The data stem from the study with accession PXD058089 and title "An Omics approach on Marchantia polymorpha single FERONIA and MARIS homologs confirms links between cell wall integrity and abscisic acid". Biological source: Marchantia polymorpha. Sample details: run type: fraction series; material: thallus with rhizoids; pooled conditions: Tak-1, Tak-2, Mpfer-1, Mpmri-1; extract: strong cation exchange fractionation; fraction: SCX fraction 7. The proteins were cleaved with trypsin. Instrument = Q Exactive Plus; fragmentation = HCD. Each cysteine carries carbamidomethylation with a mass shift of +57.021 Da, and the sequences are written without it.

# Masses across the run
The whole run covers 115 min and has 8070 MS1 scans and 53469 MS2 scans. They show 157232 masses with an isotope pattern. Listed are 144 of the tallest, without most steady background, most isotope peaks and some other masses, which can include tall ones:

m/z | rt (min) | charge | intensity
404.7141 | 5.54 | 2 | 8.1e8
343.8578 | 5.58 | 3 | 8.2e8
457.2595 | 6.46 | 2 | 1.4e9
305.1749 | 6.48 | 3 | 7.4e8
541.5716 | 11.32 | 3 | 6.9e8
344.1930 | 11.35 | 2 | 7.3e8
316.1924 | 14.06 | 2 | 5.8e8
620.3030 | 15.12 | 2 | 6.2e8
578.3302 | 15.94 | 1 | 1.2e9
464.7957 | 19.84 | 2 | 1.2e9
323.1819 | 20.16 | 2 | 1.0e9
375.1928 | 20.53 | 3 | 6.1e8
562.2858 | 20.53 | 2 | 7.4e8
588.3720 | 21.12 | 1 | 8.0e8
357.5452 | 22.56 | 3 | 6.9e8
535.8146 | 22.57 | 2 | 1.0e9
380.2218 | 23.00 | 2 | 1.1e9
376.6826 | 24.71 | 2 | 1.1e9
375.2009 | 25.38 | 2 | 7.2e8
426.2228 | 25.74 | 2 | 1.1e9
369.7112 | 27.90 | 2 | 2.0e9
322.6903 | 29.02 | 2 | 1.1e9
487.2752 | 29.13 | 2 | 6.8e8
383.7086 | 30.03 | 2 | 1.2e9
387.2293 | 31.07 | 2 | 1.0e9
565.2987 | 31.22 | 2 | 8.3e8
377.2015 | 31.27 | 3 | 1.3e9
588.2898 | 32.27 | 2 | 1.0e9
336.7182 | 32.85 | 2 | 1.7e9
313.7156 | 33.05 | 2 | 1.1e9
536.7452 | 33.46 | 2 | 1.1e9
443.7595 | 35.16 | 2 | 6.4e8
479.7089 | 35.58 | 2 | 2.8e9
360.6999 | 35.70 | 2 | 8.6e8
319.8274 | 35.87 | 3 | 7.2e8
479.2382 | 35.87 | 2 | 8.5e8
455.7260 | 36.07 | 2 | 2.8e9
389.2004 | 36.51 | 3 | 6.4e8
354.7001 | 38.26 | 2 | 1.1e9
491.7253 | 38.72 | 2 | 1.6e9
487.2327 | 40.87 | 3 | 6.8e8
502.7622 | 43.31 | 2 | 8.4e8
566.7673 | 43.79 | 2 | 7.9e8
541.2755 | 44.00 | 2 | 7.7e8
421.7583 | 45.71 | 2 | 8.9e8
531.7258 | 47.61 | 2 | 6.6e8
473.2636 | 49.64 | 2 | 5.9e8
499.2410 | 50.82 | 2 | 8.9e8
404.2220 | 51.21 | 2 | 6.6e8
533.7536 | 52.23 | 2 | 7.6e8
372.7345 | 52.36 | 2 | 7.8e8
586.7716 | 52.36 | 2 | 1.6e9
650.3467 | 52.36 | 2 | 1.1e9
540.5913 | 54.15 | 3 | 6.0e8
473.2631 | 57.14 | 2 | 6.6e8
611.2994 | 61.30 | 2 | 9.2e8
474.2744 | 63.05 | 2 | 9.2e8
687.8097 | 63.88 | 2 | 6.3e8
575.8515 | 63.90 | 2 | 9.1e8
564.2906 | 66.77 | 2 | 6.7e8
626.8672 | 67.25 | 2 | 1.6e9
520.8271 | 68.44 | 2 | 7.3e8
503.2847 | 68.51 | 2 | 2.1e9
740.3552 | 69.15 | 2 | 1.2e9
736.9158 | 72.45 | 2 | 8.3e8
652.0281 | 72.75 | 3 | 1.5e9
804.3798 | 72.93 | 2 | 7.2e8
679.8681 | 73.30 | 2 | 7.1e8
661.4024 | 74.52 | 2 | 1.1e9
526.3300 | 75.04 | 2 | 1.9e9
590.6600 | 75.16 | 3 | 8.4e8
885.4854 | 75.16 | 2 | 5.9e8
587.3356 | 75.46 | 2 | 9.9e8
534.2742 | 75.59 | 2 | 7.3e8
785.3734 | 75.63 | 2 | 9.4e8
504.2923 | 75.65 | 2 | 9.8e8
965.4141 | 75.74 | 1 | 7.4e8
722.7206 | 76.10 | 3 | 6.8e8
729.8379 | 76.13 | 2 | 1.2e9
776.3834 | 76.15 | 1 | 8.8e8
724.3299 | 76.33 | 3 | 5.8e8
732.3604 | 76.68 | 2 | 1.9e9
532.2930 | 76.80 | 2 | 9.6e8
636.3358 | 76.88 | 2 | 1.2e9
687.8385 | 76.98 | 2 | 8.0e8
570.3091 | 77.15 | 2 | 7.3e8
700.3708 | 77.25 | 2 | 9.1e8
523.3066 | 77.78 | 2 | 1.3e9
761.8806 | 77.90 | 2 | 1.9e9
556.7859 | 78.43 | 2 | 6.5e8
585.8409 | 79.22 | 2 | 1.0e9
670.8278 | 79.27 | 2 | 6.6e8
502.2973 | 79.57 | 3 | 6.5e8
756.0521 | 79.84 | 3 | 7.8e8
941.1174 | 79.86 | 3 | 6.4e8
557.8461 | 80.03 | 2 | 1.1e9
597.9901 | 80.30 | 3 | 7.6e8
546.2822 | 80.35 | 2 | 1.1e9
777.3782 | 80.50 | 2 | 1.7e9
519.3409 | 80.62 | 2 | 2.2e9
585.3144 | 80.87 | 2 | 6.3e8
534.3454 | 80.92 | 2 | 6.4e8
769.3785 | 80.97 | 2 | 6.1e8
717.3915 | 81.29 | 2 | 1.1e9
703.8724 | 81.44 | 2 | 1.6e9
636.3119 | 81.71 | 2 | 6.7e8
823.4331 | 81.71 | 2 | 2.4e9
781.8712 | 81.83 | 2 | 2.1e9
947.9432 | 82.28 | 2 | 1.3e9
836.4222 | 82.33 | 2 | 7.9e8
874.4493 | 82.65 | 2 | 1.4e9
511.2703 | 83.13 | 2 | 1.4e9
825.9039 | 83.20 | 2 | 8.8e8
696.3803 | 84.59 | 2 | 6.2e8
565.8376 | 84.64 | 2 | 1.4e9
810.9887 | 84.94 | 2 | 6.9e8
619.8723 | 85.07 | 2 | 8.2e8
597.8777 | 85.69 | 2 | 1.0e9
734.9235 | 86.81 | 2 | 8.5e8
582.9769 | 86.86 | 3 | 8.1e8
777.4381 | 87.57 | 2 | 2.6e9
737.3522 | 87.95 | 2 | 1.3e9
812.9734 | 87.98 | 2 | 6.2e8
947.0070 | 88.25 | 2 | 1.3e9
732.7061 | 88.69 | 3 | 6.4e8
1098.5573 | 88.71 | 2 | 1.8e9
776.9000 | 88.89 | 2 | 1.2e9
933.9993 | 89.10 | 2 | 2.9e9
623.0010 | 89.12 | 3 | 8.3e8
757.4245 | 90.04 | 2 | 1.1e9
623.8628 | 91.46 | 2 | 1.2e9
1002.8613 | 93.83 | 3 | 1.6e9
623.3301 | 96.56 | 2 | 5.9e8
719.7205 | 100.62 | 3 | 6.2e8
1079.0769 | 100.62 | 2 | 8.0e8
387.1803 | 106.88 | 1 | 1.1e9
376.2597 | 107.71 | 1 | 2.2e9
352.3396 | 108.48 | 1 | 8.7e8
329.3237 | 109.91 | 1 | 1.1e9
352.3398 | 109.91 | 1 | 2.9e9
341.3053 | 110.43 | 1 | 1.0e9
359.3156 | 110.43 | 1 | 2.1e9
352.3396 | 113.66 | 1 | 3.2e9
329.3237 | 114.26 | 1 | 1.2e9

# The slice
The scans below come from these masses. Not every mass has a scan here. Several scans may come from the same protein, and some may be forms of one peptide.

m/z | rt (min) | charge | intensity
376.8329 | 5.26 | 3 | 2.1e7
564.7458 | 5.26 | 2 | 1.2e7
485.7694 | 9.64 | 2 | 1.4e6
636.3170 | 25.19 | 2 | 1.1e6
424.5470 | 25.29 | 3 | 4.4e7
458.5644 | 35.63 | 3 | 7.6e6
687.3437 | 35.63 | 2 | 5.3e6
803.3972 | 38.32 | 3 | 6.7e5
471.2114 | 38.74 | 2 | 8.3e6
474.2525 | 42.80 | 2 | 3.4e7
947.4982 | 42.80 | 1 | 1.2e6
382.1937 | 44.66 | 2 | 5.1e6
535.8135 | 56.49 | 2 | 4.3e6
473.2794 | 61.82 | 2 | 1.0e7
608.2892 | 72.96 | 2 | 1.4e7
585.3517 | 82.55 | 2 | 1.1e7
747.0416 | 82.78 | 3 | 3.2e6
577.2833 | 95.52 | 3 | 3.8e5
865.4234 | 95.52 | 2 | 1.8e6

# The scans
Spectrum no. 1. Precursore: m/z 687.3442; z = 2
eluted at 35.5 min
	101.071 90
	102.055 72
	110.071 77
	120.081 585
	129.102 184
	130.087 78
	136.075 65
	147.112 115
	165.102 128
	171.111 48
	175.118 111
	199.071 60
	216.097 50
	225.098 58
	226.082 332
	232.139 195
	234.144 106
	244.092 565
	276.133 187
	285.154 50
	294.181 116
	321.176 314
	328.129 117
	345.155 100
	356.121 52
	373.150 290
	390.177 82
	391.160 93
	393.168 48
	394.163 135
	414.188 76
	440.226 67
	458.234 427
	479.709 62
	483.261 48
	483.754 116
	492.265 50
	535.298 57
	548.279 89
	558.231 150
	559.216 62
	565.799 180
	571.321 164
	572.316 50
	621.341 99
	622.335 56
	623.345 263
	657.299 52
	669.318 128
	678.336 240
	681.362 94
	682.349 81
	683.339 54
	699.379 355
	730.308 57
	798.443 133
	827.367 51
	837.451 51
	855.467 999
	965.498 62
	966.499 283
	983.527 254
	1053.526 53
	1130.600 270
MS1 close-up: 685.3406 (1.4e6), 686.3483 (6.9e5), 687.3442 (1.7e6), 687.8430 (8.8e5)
Hits:
  ENFQGVQIHSSK 99%
Ion assignments:
y1 147.112
y2 234.144
y3 321.176
y4 458.234
y5 571.321
y6 699.379
y7 798.443
y8 855.467
y9 983.527
y9++ 492.265
y10 1130.600
y10++ 565.799
b2 244.092
b3 391.160
y1-H2O 129.102
y1-NH3 130.087
y4-H2O 440.226
y6-H2O 681.362
y6-NH3 682.349
y8-H2O 837.451
y9-NH3 966.499
y9-H2O++ 483.261
y9-NH3++ 483.754
b2-H2O 226.082
b3-H2O 373.150
b5-H2O 558.231
b5-NH3 559.216
b6-H2O 657.299
a1 102.055
a2 216.097
parent-H2O++ 678.336
int HS 225.098
int FQ 276.133
int QGV 285.154
int NFQ 390.177
immonium Q 101.071
immonium H 110.071
immonium F 120.081

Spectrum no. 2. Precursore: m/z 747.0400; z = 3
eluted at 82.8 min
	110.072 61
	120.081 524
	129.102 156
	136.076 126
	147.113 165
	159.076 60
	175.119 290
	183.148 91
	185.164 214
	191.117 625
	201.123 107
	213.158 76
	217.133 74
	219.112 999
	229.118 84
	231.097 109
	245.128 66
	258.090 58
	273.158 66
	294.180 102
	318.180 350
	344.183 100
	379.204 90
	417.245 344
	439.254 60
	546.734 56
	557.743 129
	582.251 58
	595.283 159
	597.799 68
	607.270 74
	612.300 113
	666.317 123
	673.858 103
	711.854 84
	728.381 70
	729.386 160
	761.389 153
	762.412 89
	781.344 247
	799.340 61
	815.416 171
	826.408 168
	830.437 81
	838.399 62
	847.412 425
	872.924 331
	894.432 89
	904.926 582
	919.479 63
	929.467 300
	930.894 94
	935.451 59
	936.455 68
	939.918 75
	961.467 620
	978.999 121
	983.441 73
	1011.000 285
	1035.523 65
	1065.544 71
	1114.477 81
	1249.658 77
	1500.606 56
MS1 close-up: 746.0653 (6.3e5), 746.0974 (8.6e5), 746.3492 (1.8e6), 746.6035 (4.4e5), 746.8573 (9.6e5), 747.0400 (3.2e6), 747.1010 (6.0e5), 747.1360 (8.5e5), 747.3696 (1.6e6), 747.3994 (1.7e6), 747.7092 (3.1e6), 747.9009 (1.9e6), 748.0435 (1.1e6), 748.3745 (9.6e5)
Hits:
  AFVIDGDVIDRPN(+0.98)GLM(+15.99)GSAFK 95%
Ion assignments:
y1 147.113
y2 294.180
y8 826.408
y11++ 597.799
y13++ 711.854
y14++ 761.389
y16++ 847.412
y17++ 904.926
y18++ 961.467
y19++ 1011.000
b2 219.112
b3 318.180
b17++ 894.432
y1-H2O 129.102
y8-CH4SO 762.412
y14-CH4SO++ 729.386
y16-CH4SO++ 815.416
y16-H2O++ 838.399
y17-CH4SO++ 872.924
y18-CH4SO++ 929.467
y19-CH4SO++ 978.999
a2 191.117
int SA 159.076
int VI-CO 185.164
int ID-CO 201.123
int VI 213.158
int ID 229.118
immonium F 120.081

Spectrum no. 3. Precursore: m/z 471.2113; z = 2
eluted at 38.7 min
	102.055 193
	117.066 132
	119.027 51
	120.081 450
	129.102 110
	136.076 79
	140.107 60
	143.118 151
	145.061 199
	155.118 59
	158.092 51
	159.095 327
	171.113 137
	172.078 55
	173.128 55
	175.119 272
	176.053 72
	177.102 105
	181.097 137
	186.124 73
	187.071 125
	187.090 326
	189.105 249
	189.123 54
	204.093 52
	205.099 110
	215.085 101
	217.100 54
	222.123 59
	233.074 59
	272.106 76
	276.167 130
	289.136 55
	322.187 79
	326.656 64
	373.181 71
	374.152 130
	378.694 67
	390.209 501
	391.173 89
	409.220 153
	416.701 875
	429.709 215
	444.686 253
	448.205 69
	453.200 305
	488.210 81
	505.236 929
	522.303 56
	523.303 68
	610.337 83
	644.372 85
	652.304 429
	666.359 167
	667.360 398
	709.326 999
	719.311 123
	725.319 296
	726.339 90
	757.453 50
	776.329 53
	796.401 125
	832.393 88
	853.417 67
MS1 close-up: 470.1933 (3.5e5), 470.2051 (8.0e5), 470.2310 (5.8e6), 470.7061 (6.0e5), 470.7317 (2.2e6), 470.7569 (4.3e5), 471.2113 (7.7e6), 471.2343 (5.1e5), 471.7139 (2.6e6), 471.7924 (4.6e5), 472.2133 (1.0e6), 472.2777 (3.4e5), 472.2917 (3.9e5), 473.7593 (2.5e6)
Hits: no confident match

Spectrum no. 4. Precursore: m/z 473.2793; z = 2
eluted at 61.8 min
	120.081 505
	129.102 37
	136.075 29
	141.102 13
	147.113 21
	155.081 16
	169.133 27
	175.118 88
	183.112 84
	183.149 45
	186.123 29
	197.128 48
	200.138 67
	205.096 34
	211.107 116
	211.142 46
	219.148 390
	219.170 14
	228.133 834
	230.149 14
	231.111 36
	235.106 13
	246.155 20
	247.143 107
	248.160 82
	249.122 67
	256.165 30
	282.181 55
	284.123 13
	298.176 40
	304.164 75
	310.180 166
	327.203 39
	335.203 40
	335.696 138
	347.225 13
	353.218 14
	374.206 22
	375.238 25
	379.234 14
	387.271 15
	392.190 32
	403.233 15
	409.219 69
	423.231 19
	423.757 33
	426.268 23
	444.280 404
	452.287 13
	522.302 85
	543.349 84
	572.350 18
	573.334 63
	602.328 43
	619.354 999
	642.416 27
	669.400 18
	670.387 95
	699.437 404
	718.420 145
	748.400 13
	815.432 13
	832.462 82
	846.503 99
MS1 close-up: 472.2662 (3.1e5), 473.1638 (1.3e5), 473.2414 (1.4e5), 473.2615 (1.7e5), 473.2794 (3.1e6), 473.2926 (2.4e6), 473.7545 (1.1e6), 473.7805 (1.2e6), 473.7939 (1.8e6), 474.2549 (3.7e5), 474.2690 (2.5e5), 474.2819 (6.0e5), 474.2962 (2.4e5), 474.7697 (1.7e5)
Hits:
  LNVPIYAR 99%
Ion assignments:
y1 175.118
y2 246.155
y3 409.219
y4 522.302
y5 619.354
y5++ 310.180
y6 718.420
y7 832.462
b2 228.133
b3 327.203
y3-NH3 392.190
y5-NH3 602.328
y7-NH3 815.432
b2-NH3 211.107
a2 200.138
int VP-CO 169.133
int PI-CO 183.149
int VP 197.128
int PI 211.142
int YA 235.106
int PIY 374.206
immonium Y 136.075
Apparently also in the isolation window: VFGVVPVTK, 2+, precursor 473.29. Ions: y1 147.113, b2 247.143, y2 248.160, b3 304.164, y3 347.225, b4 403.233, y4 444.280, y5 543.349, y6 642.416, y7 699.437, y8 846.503

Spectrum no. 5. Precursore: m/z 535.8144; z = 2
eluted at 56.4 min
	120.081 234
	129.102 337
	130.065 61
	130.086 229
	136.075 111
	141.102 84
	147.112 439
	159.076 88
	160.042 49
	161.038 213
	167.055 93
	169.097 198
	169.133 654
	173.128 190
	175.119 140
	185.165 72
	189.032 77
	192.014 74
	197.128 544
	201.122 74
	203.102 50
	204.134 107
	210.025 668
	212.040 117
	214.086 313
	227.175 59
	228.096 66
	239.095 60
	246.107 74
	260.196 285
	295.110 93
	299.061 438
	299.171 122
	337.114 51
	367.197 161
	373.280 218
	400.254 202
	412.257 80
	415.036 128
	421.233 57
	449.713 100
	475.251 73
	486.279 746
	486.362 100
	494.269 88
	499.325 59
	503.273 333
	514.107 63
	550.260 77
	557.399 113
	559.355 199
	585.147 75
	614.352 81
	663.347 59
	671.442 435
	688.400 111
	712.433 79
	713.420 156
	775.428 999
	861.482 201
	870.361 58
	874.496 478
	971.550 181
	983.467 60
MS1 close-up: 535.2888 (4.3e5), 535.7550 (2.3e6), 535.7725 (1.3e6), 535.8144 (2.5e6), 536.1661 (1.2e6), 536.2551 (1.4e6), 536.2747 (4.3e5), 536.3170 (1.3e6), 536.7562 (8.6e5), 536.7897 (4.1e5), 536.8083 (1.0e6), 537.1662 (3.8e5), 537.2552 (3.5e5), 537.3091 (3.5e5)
Hits:
  VPVSEGITLR 99%
Ion assignments:
y1 175.119
y5 559.355
y6 688.400
y7 775.428
y8 874.496
y9 971.550
y9++ 486.279
b2 197.128
a2 169.133

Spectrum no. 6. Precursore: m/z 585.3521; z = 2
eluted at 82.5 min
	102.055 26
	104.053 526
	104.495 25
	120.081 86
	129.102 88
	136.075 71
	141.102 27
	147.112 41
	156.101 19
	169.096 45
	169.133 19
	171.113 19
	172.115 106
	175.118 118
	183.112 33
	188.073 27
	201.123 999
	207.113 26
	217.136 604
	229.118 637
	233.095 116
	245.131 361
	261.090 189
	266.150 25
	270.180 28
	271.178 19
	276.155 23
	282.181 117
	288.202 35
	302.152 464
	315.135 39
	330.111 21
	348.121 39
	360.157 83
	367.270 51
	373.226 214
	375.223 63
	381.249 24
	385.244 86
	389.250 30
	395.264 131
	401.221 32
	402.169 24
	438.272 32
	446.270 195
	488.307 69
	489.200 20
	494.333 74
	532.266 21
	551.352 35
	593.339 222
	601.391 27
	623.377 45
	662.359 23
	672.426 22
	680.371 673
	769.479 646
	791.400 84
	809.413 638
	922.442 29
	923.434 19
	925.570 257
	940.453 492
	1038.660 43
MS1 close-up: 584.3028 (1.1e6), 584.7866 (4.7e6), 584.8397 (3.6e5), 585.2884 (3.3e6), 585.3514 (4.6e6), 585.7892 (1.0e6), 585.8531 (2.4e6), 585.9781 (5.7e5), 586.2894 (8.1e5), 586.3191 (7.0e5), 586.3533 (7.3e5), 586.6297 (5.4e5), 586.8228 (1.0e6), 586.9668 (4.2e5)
Hits:
  MLGVPAIIVEK 99%
Ion assignments:
y1 147.112
y2 276.155
y3 375.223
y4 488.307
y5 601.391
y6 672.426
y7 769.479
y7++ 385.244
y9 925.570
y10 1038.660
b2 245.131
b3 302.152
b4 401.221
y1-H2O 129.102
a2 217.136
a4 373.226
int LGV 270.180
int PAI 282.181
int VPAI 381.249
int PAII 395.264
int PAIIV 494.333
int PAIIVE 623.377
immonium E 102.055
immonium M 104.053
Apparently also in the isolation window: DLMESFGTLR, 2+, precursor 584.79. Ions: y1 175.118, b2 229.118, y2 288.202, b3 360.157, y3 389.250, y4 446.270, b4 489.200, y5 593.339, y6 680.371, y7 809.413, y8 940.453

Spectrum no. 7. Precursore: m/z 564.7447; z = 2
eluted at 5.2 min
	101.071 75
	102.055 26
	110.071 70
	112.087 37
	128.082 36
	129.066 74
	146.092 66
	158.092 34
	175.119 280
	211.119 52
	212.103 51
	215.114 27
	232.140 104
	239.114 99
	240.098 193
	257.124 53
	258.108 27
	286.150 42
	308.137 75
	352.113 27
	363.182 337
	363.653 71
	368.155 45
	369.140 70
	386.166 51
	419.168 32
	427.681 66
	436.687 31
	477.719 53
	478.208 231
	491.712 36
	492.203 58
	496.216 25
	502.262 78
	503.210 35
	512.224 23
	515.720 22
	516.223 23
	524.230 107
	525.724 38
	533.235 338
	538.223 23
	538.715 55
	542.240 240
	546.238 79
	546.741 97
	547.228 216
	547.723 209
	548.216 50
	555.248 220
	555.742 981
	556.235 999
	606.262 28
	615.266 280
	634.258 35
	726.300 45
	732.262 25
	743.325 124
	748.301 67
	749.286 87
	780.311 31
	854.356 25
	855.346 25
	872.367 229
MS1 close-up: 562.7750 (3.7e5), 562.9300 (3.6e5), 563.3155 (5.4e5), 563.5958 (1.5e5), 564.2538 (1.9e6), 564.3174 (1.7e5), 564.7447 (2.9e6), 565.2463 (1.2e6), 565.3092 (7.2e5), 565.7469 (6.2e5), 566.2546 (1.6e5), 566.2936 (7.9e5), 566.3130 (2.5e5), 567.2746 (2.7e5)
Hits:
  QQEQHDMGR 99%
Ion assignments:
y1 175.119
y2 232.140
y3 363.182
y4 478.208
y5 615.266
y5++ 308.137
y6 743.325
y7 872.367
y7++ 436.687
b2 257.124
b3 386.166
y1-NH3 158.092
y2-NH3 215.114
y6-NH3 726.300
y6-NH3++ 363.653
y7-H2O 854.356
y7-NH3 855.346
y7-H2O++ 427.681
y8-H2O++ 491.712
y8-NH3++ 492.203
b2-H2O 239.114
b2-NH3 240.098
b3-H2O 368.155
b3-NH3 369.140
b4-H2O 496.216
b5-NH3 634.258
b6-H2O 748.301
b6-NH3 749.286
a1 101.071
parent-H2O++ 555.742
parent-NH3++ 556.235
int QE 258.108
immonium E 102.055
immonium H 110.071
immonium R-NH3 112.087

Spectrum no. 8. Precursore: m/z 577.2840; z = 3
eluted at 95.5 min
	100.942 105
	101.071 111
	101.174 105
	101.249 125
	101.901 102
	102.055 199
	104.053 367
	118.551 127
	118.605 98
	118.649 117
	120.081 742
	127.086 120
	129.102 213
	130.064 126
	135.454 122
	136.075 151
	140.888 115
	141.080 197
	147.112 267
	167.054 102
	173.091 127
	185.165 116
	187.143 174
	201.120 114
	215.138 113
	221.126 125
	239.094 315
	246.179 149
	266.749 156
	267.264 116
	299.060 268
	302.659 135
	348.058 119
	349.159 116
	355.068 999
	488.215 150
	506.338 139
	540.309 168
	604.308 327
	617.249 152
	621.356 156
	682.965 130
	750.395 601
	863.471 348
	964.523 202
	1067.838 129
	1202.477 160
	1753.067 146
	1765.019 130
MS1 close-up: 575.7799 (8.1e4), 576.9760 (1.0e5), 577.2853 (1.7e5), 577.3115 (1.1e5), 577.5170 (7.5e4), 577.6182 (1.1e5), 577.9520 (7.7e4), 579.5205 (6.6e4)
Hits:
  EATFGEMTLEDFLVK 99%
Ion assignments:
y1 147.112
y2 246.179
y4 506.338
y5 621.356
y6 750.395
y7 863.471
y8 964.523
y1-H2O 129.102
b5-H2O 488.215
b6-H2O 617.249
a1 102.055
a2 173.091
int TL-CO 187.143
int TL 215.138
immonium M 104.053
immonium F 120.081

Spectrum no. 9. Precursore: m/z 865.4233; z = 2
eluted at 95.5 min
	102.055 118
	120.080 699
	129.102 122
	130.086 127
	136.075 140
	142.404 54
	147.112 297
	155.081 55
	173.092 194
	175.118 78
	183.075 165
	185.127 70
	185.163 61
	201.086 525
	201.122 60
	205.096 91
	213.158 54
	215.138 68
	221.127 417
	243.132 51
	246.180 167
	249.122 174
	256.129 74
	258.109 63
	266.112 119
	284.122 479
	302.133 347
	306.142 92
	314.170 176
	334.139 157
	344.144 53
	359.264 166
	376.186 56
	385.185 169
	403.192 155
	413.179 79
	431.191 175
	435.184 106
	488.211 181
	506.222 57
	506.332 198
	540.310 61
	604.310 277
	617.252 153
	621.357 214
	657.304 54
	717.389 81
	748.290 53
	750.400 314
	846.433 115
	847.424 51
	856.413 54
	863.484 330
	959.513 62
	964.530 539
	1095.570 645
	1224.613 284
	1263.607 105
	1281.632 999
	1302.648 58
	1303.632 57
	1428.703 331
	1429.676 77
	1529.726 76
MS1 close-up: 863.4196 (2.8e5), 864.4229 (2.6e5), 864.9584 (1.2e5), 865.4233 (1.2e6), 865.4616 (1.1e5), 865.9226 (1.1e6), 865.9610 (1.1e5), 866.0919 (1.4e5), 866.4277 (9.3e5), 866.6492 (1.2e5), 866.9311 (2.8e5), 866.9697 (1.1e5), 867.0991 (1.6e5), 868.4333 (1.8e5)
Same neutral mass as scan 8, at another charge and at about the same time. The peaks in common include that scan's y1, y2, y4, y5, y6, y7 and y8.
Hits:
  EATFGEMTLEDFLVK 99%
Ion assignments:
y1 147.112
y2 246.180
y3 359.264
y4 506.332
y5 621.357
y6 750.400
y7 863.484
y8 964.530
y9 1095.570
y10 1224.613
y11 1281.632
y12 1428.703
b2 201.086
b3 302.133
b5 506.222
y1-H2O 129.102
y1-NH3 130.086
b2-H2O 183.075
b3-H2O 284.122
b4-H2O 431.191
b5-H2O 488.211
b6-H2O 617.252
b7-H2O 748.290
a1 102.055
a2 173.092
parent-H2O++ 856.413
int LV-CO 185.163
int FG 205.096
int LV 213.158
int TL 215.138
int TF-CO 221.127
int LE 243.132
int TF 249.122
int TFG 306.142
int FGE 334.139
int DFL 376.186
int TFGE 435.184
immonium F 120.080

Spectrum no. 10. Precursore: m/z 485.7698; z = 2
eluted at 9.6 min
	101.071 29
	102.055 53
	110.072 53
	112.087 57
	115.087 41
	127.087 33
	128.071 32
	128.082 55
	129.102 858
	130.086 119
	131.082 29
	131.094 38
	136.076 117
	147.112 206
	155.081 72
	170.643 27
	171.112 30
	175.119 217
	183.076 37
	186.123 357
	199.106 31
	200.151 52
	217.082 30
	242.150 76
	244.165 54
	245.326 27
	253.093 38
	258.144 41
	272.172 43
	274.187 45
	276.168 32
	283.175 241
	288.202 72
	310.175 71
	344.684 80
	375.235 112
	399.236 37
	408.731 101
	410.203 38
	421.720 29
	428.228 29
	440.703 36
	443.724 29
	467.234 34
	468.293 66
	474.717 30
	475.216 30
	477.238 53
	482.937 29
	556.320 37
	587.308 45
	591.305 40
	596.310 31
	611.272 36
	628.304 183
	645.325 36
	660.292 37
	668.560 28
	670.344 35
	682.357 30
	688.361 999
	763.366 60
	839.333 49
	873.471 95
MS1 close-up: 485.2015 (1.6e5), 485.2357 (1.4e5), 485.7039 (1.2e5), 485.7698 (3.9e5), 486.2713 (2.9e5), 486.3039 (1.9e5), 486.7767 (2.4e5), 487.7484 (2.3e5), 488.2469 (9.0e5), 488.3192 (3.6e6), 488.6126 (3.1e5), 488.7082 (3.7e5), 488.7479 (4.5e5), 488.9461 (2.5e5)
Hits: no reliable match

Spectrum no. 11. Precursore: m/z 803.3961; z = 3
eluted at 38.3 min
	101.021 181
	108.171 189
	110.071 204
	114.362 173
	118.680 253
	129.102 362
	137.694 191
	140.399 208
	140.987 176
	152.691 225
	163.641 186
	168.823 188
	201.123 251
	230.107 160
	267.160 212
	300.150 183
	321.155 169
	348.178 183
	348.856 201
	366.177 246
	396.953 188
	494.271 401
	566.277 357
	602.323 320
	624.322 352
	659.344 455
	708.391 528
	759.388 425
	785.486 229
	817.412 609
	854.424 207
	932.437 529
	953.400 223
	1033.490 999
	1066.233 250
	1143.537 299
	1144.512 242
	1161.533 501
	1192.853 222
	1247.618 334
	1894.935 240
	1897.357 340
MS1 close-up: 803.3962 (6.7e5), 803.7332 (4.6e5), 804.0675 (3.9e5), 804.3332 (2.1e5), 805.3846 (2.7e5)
Hits:
  DIHKPIEGSNGVQTN(+0.98)GTGPTQTR 90%
Ion assignments:
y5 602.323
y6 659.344
y8 817.412
y9 932.437
y10 1033.490
y11 1161.533
b3 366.177
b4 494.271
b12 1247.618
b12++ 624.322
y11-H2O 1143.537
y11-NH3 1144.512
b11-NH3++ 566.277
a2 201.123
immonium H 110.071

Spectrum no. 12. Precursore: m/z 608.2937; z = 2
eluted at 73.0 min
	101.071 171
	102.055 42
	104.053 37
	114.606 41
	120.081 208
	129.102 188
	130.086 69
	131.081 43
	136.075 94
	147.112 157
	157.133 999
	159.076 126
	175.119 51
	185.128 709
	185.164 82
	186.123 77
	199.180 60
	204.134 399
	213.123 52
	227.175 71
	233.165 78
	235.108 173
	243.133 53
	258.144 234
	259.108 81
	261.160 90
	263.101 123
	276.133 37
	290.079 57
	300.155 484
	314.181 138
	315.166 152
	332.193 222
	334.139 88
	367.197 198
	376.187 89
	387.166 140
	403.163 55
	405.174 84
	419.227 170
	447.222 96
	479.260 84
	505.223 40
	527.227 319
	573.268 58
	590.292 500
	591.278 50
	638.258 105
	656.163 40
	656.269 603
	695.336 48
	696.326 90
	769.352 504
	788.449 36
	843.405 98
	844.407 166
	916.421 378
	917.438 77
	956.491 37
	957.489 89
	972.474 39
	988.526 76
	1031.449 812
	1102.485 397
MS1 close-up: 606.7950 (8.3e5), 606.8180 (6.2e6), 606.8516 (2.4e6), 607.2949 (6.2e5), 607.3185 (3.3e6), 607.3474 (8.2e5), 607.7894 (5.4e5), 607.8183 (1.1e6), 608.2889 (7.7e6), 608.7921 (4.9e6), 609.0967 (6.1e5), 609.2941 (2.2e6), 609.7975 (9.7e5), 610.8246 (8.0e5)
Hits:
  LADFIECYGK 90%
Ion assignments:
y1 147.112
y2 204.134
y3 367.197
y4 527.227
y5 656.269
y6 769.352
y7 916.421
y8 1031.449
y9 1102.485
b2 185.128
b3 300.155
b4 447.222
y1-H2O 129.102
y1-NH3 130.086
y2-H2O 186.123
y5-H2O 638.258
a2 157.133
a4 419.227
int FI-CO 233.165
int DF-CO 235.108
int IE 243.133
int FI 261.160
int DF 263.101
int EC 290.079
int ADF 334.139
int DFI 376.187
int IEC 403.163
immonium E 102.055
immonium F 120.081
immonium Y 136.075

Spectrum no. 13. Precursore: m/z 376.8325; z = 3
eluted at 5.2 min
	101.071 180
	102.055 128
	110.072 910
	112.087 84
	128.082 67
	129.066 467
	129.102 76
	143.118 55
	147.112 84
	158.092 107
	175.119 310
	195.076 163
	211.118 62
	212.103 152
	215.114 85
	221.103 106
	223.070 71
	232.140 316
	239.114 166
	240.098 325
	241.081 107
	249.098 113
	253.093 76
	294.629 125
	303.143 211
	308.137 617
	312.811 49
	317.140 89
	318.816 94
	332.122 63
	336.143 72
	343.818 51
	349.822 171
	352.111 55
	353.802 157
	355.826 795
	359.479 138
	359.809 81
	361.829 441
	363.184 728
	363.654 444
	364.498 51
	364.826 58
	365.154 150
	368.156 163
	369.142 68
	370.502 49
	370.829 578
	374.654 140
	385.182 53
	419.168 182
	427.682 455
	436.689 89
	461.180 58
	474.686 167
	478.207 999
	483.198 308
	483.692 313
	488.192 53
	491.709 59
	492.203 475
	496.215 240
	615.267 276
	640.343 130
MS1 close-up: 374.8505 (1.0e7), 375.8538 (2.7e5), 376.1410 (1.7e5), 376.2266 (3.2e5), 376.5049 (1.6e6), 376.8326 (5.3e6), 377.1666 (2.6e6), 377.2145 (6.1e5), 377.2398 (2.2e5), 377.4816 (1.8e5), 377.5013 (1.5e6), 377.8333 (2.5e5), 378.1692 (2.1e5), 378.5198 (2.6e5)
The same neutral mass as scan 7, at another charge and at about the same time. The peaks in common include scan 7's y1, y2, y3, y4, y5, y5++ and y7++.
Hits:
  QQEQHDMGR 99%
Ion assignments:
y1 175.119
y2 232.140
y3 363.184
y4 478.207
y5 615.267
y5++ 308.137
y7++ 436.689
y1-NH3 158.092
y2-NH3 215.114
y4-NH3 461.180
y6-NH3++ 363.654
y7-H2O++ 427.682
y8-H2O++ 491.709
y8-NH3++ 492.203
b2-H2O 239.114
b2-NH3 240.098
b3-H2O 368.156
b3-NH3 369.142
b4-H2O 496.215
b5-H2O++ 317.140
b6-H2O++ 374.654
a1 101.071
parent-H2O+++ 370.829
int HD 253.093
immonium E 102.055
immonium H 110.072
immonium R-NH3 112.087

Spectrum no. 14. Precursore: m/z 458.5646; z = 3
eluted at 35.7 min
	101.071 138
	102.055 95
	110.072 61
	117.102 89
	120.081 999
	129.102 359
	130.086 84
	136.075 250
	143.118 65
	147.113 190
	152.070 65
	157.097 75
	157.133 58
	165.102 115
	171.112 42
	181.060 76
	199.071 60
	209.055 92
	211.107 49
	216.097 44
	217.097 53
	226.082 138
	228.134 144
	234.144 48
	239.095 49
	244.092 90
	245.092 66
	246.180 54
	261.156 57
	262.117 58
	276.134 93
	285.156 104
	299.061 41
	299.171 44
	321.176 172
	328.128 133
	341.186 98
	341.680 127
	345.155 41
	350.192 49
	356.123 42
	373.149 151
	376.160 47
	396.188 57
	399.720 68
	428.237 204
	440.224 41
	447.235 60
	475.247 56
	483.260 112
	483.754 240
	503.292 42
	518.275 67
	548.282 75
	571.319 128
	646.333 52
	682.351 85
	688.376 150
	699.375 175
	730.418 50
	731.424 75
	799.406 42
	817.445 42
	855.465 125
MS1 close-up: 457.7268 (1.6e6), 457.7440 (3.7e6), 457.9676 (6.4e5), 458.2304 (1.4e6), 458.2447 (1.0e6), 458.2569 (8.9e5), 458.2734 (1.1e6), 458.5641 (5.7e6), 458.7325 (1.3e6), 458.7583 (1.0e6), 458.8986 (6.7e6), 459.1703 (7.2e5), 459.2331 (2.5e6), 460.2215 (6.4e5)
The same neutral mass as scan 1, at another charge and at about the same time. Shared peaks include that scan's b2, y1, y2, y3, y5, y6 and y8.
Hits:
  ENFQGVQIHSSK 99%
Ion assignments:
y1 147.113
y2 234.144
y3 321.176
y5 571.319
y6 699.375
y6++ 350.192
y8 855.465
y8++ 428.237
b2 244.092
y1-H2O 129.102
y1-NH3 130.086
y4-H2O 440.224
y6-NH3 682.351
y6-H2O++ 341.186
y6-NH3++ 341.680
y9-H2O++ 483.260
y9-NH3++ 483.754
b2-H2O 226.082
b3-H2O 373.149
a1 102.055
a2 216.097
int GV 157.097
int VQ 228.134
int NF 262.117
int FQ 276.134
int QGV 285.156
immonium Q 101.071
immonium H 110.072
immonium F 120.081

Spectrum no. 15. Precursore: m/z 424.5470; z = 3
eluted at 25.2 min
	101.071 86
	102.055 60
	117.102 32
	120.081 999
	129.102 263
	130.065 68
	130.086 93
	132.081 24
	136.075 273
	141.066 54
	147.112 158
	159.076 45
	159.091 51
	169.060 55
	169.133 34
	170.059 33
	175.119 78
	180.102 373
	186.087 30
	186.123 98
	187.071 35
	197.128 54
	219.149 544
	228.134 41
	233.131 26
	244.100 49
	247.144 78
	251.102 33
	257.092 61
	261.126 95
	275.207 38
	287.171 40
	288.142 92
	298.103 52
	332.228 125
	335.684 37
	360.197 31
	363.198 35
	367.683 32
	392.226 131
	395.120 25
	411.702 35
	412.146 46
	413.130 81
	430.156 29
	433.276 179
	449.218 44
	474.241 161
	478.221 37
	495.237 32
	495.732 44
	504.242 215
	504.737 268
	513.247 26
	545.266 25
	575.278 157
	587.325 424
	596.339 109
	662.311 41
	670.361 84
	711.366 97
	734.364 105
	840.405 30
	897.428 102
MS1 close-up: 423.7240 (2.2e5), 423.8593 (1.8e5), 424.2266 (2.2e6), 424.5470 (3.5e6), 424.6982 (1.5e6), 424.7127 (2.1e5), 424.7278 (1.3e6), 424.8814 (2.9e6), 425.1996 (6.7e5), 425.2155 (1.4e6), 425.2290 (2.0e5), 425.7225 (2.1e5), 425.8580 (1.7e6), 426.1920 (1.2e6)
Hits:
  FVQGEDYTGKK 99%
Ion assignments:
y1 147.112
y2 275.207
y3 332.228
y4 433.276
y5 596.339
y6 711.366
y7 840.405
y8 897.428
y8++ 449.218
y9++ 513.247
b2 247.144
y1-H2O 129.102
y1-NH3 130.086
y7-H2O++ 411.702
y9-H2O++ 504.242
y9-NH3++ 504.737
a2 219.149
int TG-H2O 141.066
int TG 159.076
int GE-H2O 169.060
int QG 186.087
int GK 186.123
int GE 187.071
int VQ 228.134
int TGK 287.171
int QGED 430.156
immonium Q 101.071
immonium E 102.055
immonium F 120.081
immonium Y 136.075

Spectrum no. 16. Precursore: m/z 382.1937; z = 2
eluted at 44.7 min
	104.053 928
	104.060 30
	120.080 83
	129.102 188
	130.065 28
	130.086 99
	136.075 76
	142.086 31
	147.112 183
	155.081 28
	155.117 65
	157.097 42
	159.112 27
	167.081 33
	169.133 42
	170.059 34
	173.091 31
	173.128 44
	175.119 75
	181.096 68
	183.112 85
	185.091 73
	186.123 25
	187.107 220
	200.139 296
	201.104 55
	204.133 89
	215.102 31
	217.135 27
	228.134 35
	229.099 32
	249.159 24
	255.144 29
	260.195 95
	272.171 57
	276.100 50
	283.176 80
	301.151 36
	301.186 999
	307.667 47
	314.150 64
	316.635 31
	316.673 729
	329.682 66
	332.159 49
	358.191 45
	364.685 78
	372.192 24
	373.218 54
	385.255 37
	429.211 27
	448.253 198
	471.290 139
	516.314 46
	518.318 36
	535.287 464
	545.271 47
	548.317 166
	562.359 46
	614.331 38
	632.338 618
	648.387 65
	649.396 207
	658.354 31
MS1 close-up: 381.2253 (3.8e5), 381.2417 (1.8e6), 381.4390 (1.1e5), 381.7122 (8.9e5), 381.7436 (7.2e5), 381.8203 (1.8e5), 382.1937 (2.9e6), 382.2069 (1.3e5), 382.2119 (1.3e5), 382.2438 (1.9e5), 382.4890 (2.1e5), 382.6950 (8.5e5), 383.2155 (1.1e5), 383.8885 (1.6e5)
Hits:
  MPSFPGK 99%
Ion assignments:
y1 147.112
y2 204.133
y3 301.186
y4 448.253
y5 535.287
y6 632.338
y6++ 316.673
b2 229.099
y1-H2O 129.102
y1-NH3 130.086
y2-H2O 186.123
y2-NH3 187.107
y3-H2O 283.176
y6-H2O 614.331
y6-H2O++ 307.667
a2 201.104
int PG 155.081
int PS-CO 157.097
int PS-H2O 167.081
int PS 185.091
int PSF-H2O 314.150
int PSF 332.159
int PSFP 429.211
immonium M 104.053
immonium F 120.080

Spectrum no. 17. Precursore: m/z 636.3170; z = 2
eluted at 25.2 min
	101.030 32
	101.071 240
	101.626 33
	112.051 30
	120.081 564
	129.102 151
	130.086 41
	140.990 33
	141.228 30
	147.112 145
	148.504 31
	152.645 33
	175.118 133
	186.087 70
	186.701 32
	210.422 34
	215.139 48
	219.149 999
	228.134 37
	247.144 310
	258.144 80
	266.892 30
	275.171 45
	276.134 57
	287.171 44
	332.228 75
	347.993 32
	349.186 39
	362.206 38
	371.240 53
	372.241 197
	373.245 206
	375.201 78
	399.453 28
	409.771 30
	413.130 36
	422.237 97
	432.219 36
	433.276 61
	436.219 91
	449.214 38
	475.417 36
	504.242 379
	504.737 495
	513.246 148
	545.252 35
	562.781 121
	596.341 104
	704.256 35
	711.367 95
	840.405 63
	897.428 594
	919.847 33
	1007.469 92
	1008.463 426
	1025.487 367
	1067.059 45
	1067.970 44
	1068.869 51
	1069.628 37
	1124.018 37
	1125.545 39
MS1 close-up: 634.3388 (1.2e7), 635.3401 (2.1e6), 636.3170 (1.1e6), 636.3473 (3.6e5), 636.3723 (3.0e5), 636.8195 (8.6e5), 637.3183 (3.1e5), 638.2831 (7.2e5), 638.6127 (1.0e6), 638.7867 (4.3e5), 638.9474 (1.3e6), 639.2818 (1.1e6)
Same neutral mass as scan 15, in a different charge state and at about the same time. The peaks in common include that scan's y3, y4, y5, y6, y7, y8, y8++ and y9++.
Hits:
  FVQGEDYTGKK 99%
Ion assignments:
y1 147.112
y3 332.228
y4 433.276
y5 596.341
y6 711.367
y7 840.405
y8 897.428
y8++ 449.214
y9 1025.487
y9++ 513.246
y10++ 562.781
b2 247.144
b3 375.201
b4 432.219
y1-H2O 129.102
y1-NH3 130.086
y9-H2O 1007.469
y9-NH3 1008.463
y9-H2O++ 504.242
y9-NH3++ 504.737
a2 219.149
int QG 186.087
int VQ 228.134
int TGK 287.171
immonium Q 101.071
immonium F 120.081

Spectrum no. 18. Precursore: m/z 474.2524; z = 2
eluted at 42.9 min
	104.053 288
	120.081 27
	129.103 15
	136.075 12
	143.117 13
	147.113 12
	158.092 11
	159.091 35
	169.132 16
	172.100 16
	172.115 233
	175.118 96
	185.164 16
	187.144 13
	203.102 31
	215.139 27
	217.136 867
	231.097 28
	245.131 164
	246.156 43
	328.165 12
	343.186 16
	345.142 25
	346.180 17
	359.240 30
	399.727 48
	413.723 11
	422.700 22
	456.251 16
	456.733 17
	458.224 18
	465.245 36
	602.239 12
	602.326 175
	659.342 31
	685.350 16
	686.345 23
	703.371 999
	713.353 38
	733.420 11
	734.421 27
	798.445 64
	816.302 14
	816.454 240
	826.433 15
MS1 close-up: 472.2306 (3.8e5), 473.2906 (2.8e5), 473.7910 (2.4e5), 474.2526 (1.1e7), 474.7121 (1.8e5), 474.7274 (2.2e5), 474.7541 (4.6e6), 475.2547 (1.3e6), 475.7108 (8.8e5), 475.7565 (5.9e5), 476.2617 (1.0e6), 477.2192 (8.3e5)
Hits:
  MLTENLAR 99%
Ion assignments:
y1 175.118
y2 246.156
y3 359.240
y5 602.326
y6 703.371
y7 816.454
b2 245.131
b3 346.180
y1-NH3 158.092
y4-NH3 456.251
y6-NH3 686.345
y6-H2O++ 343.186
y7-H2O 798.445
y7-H2O++ 399.727
b3-H2O 328.165
a2 217.136
parent-H2O++ 465.245
int LT-CO 187.144
int TE-CO 203.102
int LT 215.139
int TE 231.097
int TEN 345.142
int LTEN 458.224
immonium M 104.053

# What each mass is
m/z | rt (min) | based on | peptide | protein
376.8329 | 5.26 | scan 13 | QQEQHDMGR | Flavin-containing monooxygenase (A0A2R6W9R8)
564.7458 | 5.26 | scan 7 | QQEQHDMGR | Flavin-containing monooxygenase (A0A2R6W9R8)
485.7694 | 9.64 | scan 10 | unknown | -
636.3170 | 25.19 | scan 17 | FVQGEDYTGKK | Flavin-containing monooxygenase (A0A2R6W9R8)
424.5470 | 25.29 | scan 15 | FVQGEDYTGKK | Flavin-containing monooxygenase (A0A2R6W9R8)
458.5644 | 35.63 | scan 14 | ENFQGVQIHSSK | Flavin-containing monooxygenase (A0A2R6W9R8)
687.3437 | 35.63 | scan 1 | ENFQGVQIHSSK | Flavin-containing monooxygenase (A0A2R6W9R8)
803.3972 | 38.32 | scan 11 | DIHKPIEGSNGVQTN(+0.98)GTGPTQTR | BZIP domain-containing protein (A0A176VIX9)
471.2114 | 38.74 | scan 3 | unknown | -
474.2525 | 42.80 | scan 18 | MLTENLAR | Flavin-containing monooxygenase (A0A2R6W9R8)
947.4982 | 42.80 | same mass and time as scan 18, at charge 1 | MLTENLAR | Flavin-containing monooxygenase (A0A2R6W9R8)
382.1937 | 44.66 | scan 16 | MPSFPGK | Flavin-containing monooxygenase (A0A2R6W9R8)
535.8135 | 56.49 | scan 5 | VPVSEGITLR | BZIP domain-containing protein (A0A176VIX9)
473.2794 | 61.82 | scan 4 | LNVPIYAR | Flavin-containing monooxygenase (A0A2R6W9R8)
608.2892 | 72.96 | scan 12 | LADFIECYGK | Flavin-containing monooxygenase (A0A2R6W9R8)
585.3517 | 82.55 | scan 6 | MLGVPAIIVEK | Flavin-containing monooxygenase (A0A2R6W9R8)
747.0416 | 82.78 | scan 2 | AFVIDGDVIDRPN(+0.98)GLM(+15.99)GSAFK | Flavin-containing monooxygenase (A0A2R6W9R8)
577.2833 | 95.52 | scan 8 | EATFGEMTLEDFLVK | BZIP domain-containing protein (A0A176VIX9)
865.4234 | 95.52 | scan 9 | EATFGEMTLEDFLVK | BZIP domain-containing protein (A0A176VIX9)

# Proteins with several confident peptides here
- Scans 1, 2, 4, 6, 7, 12, 13, 14, 15, 16, 17 and 18: 9 peptides of Flavin-containing monooxygenase (MARPO_0122s0026, A0A2R6W9R8). These scans cover residues 64-71, 76-96, 156-164, 188-198, 242-251, 309-338 and 417-424 of its 622 residues.
- Scans 5, 8, 9 and 11: 3 peptides of BZIP domain-containing protein (AXG93_2964s1070, A0A176VIX9). These scans cover residues 276-313 and 593-602 of its 609 residues.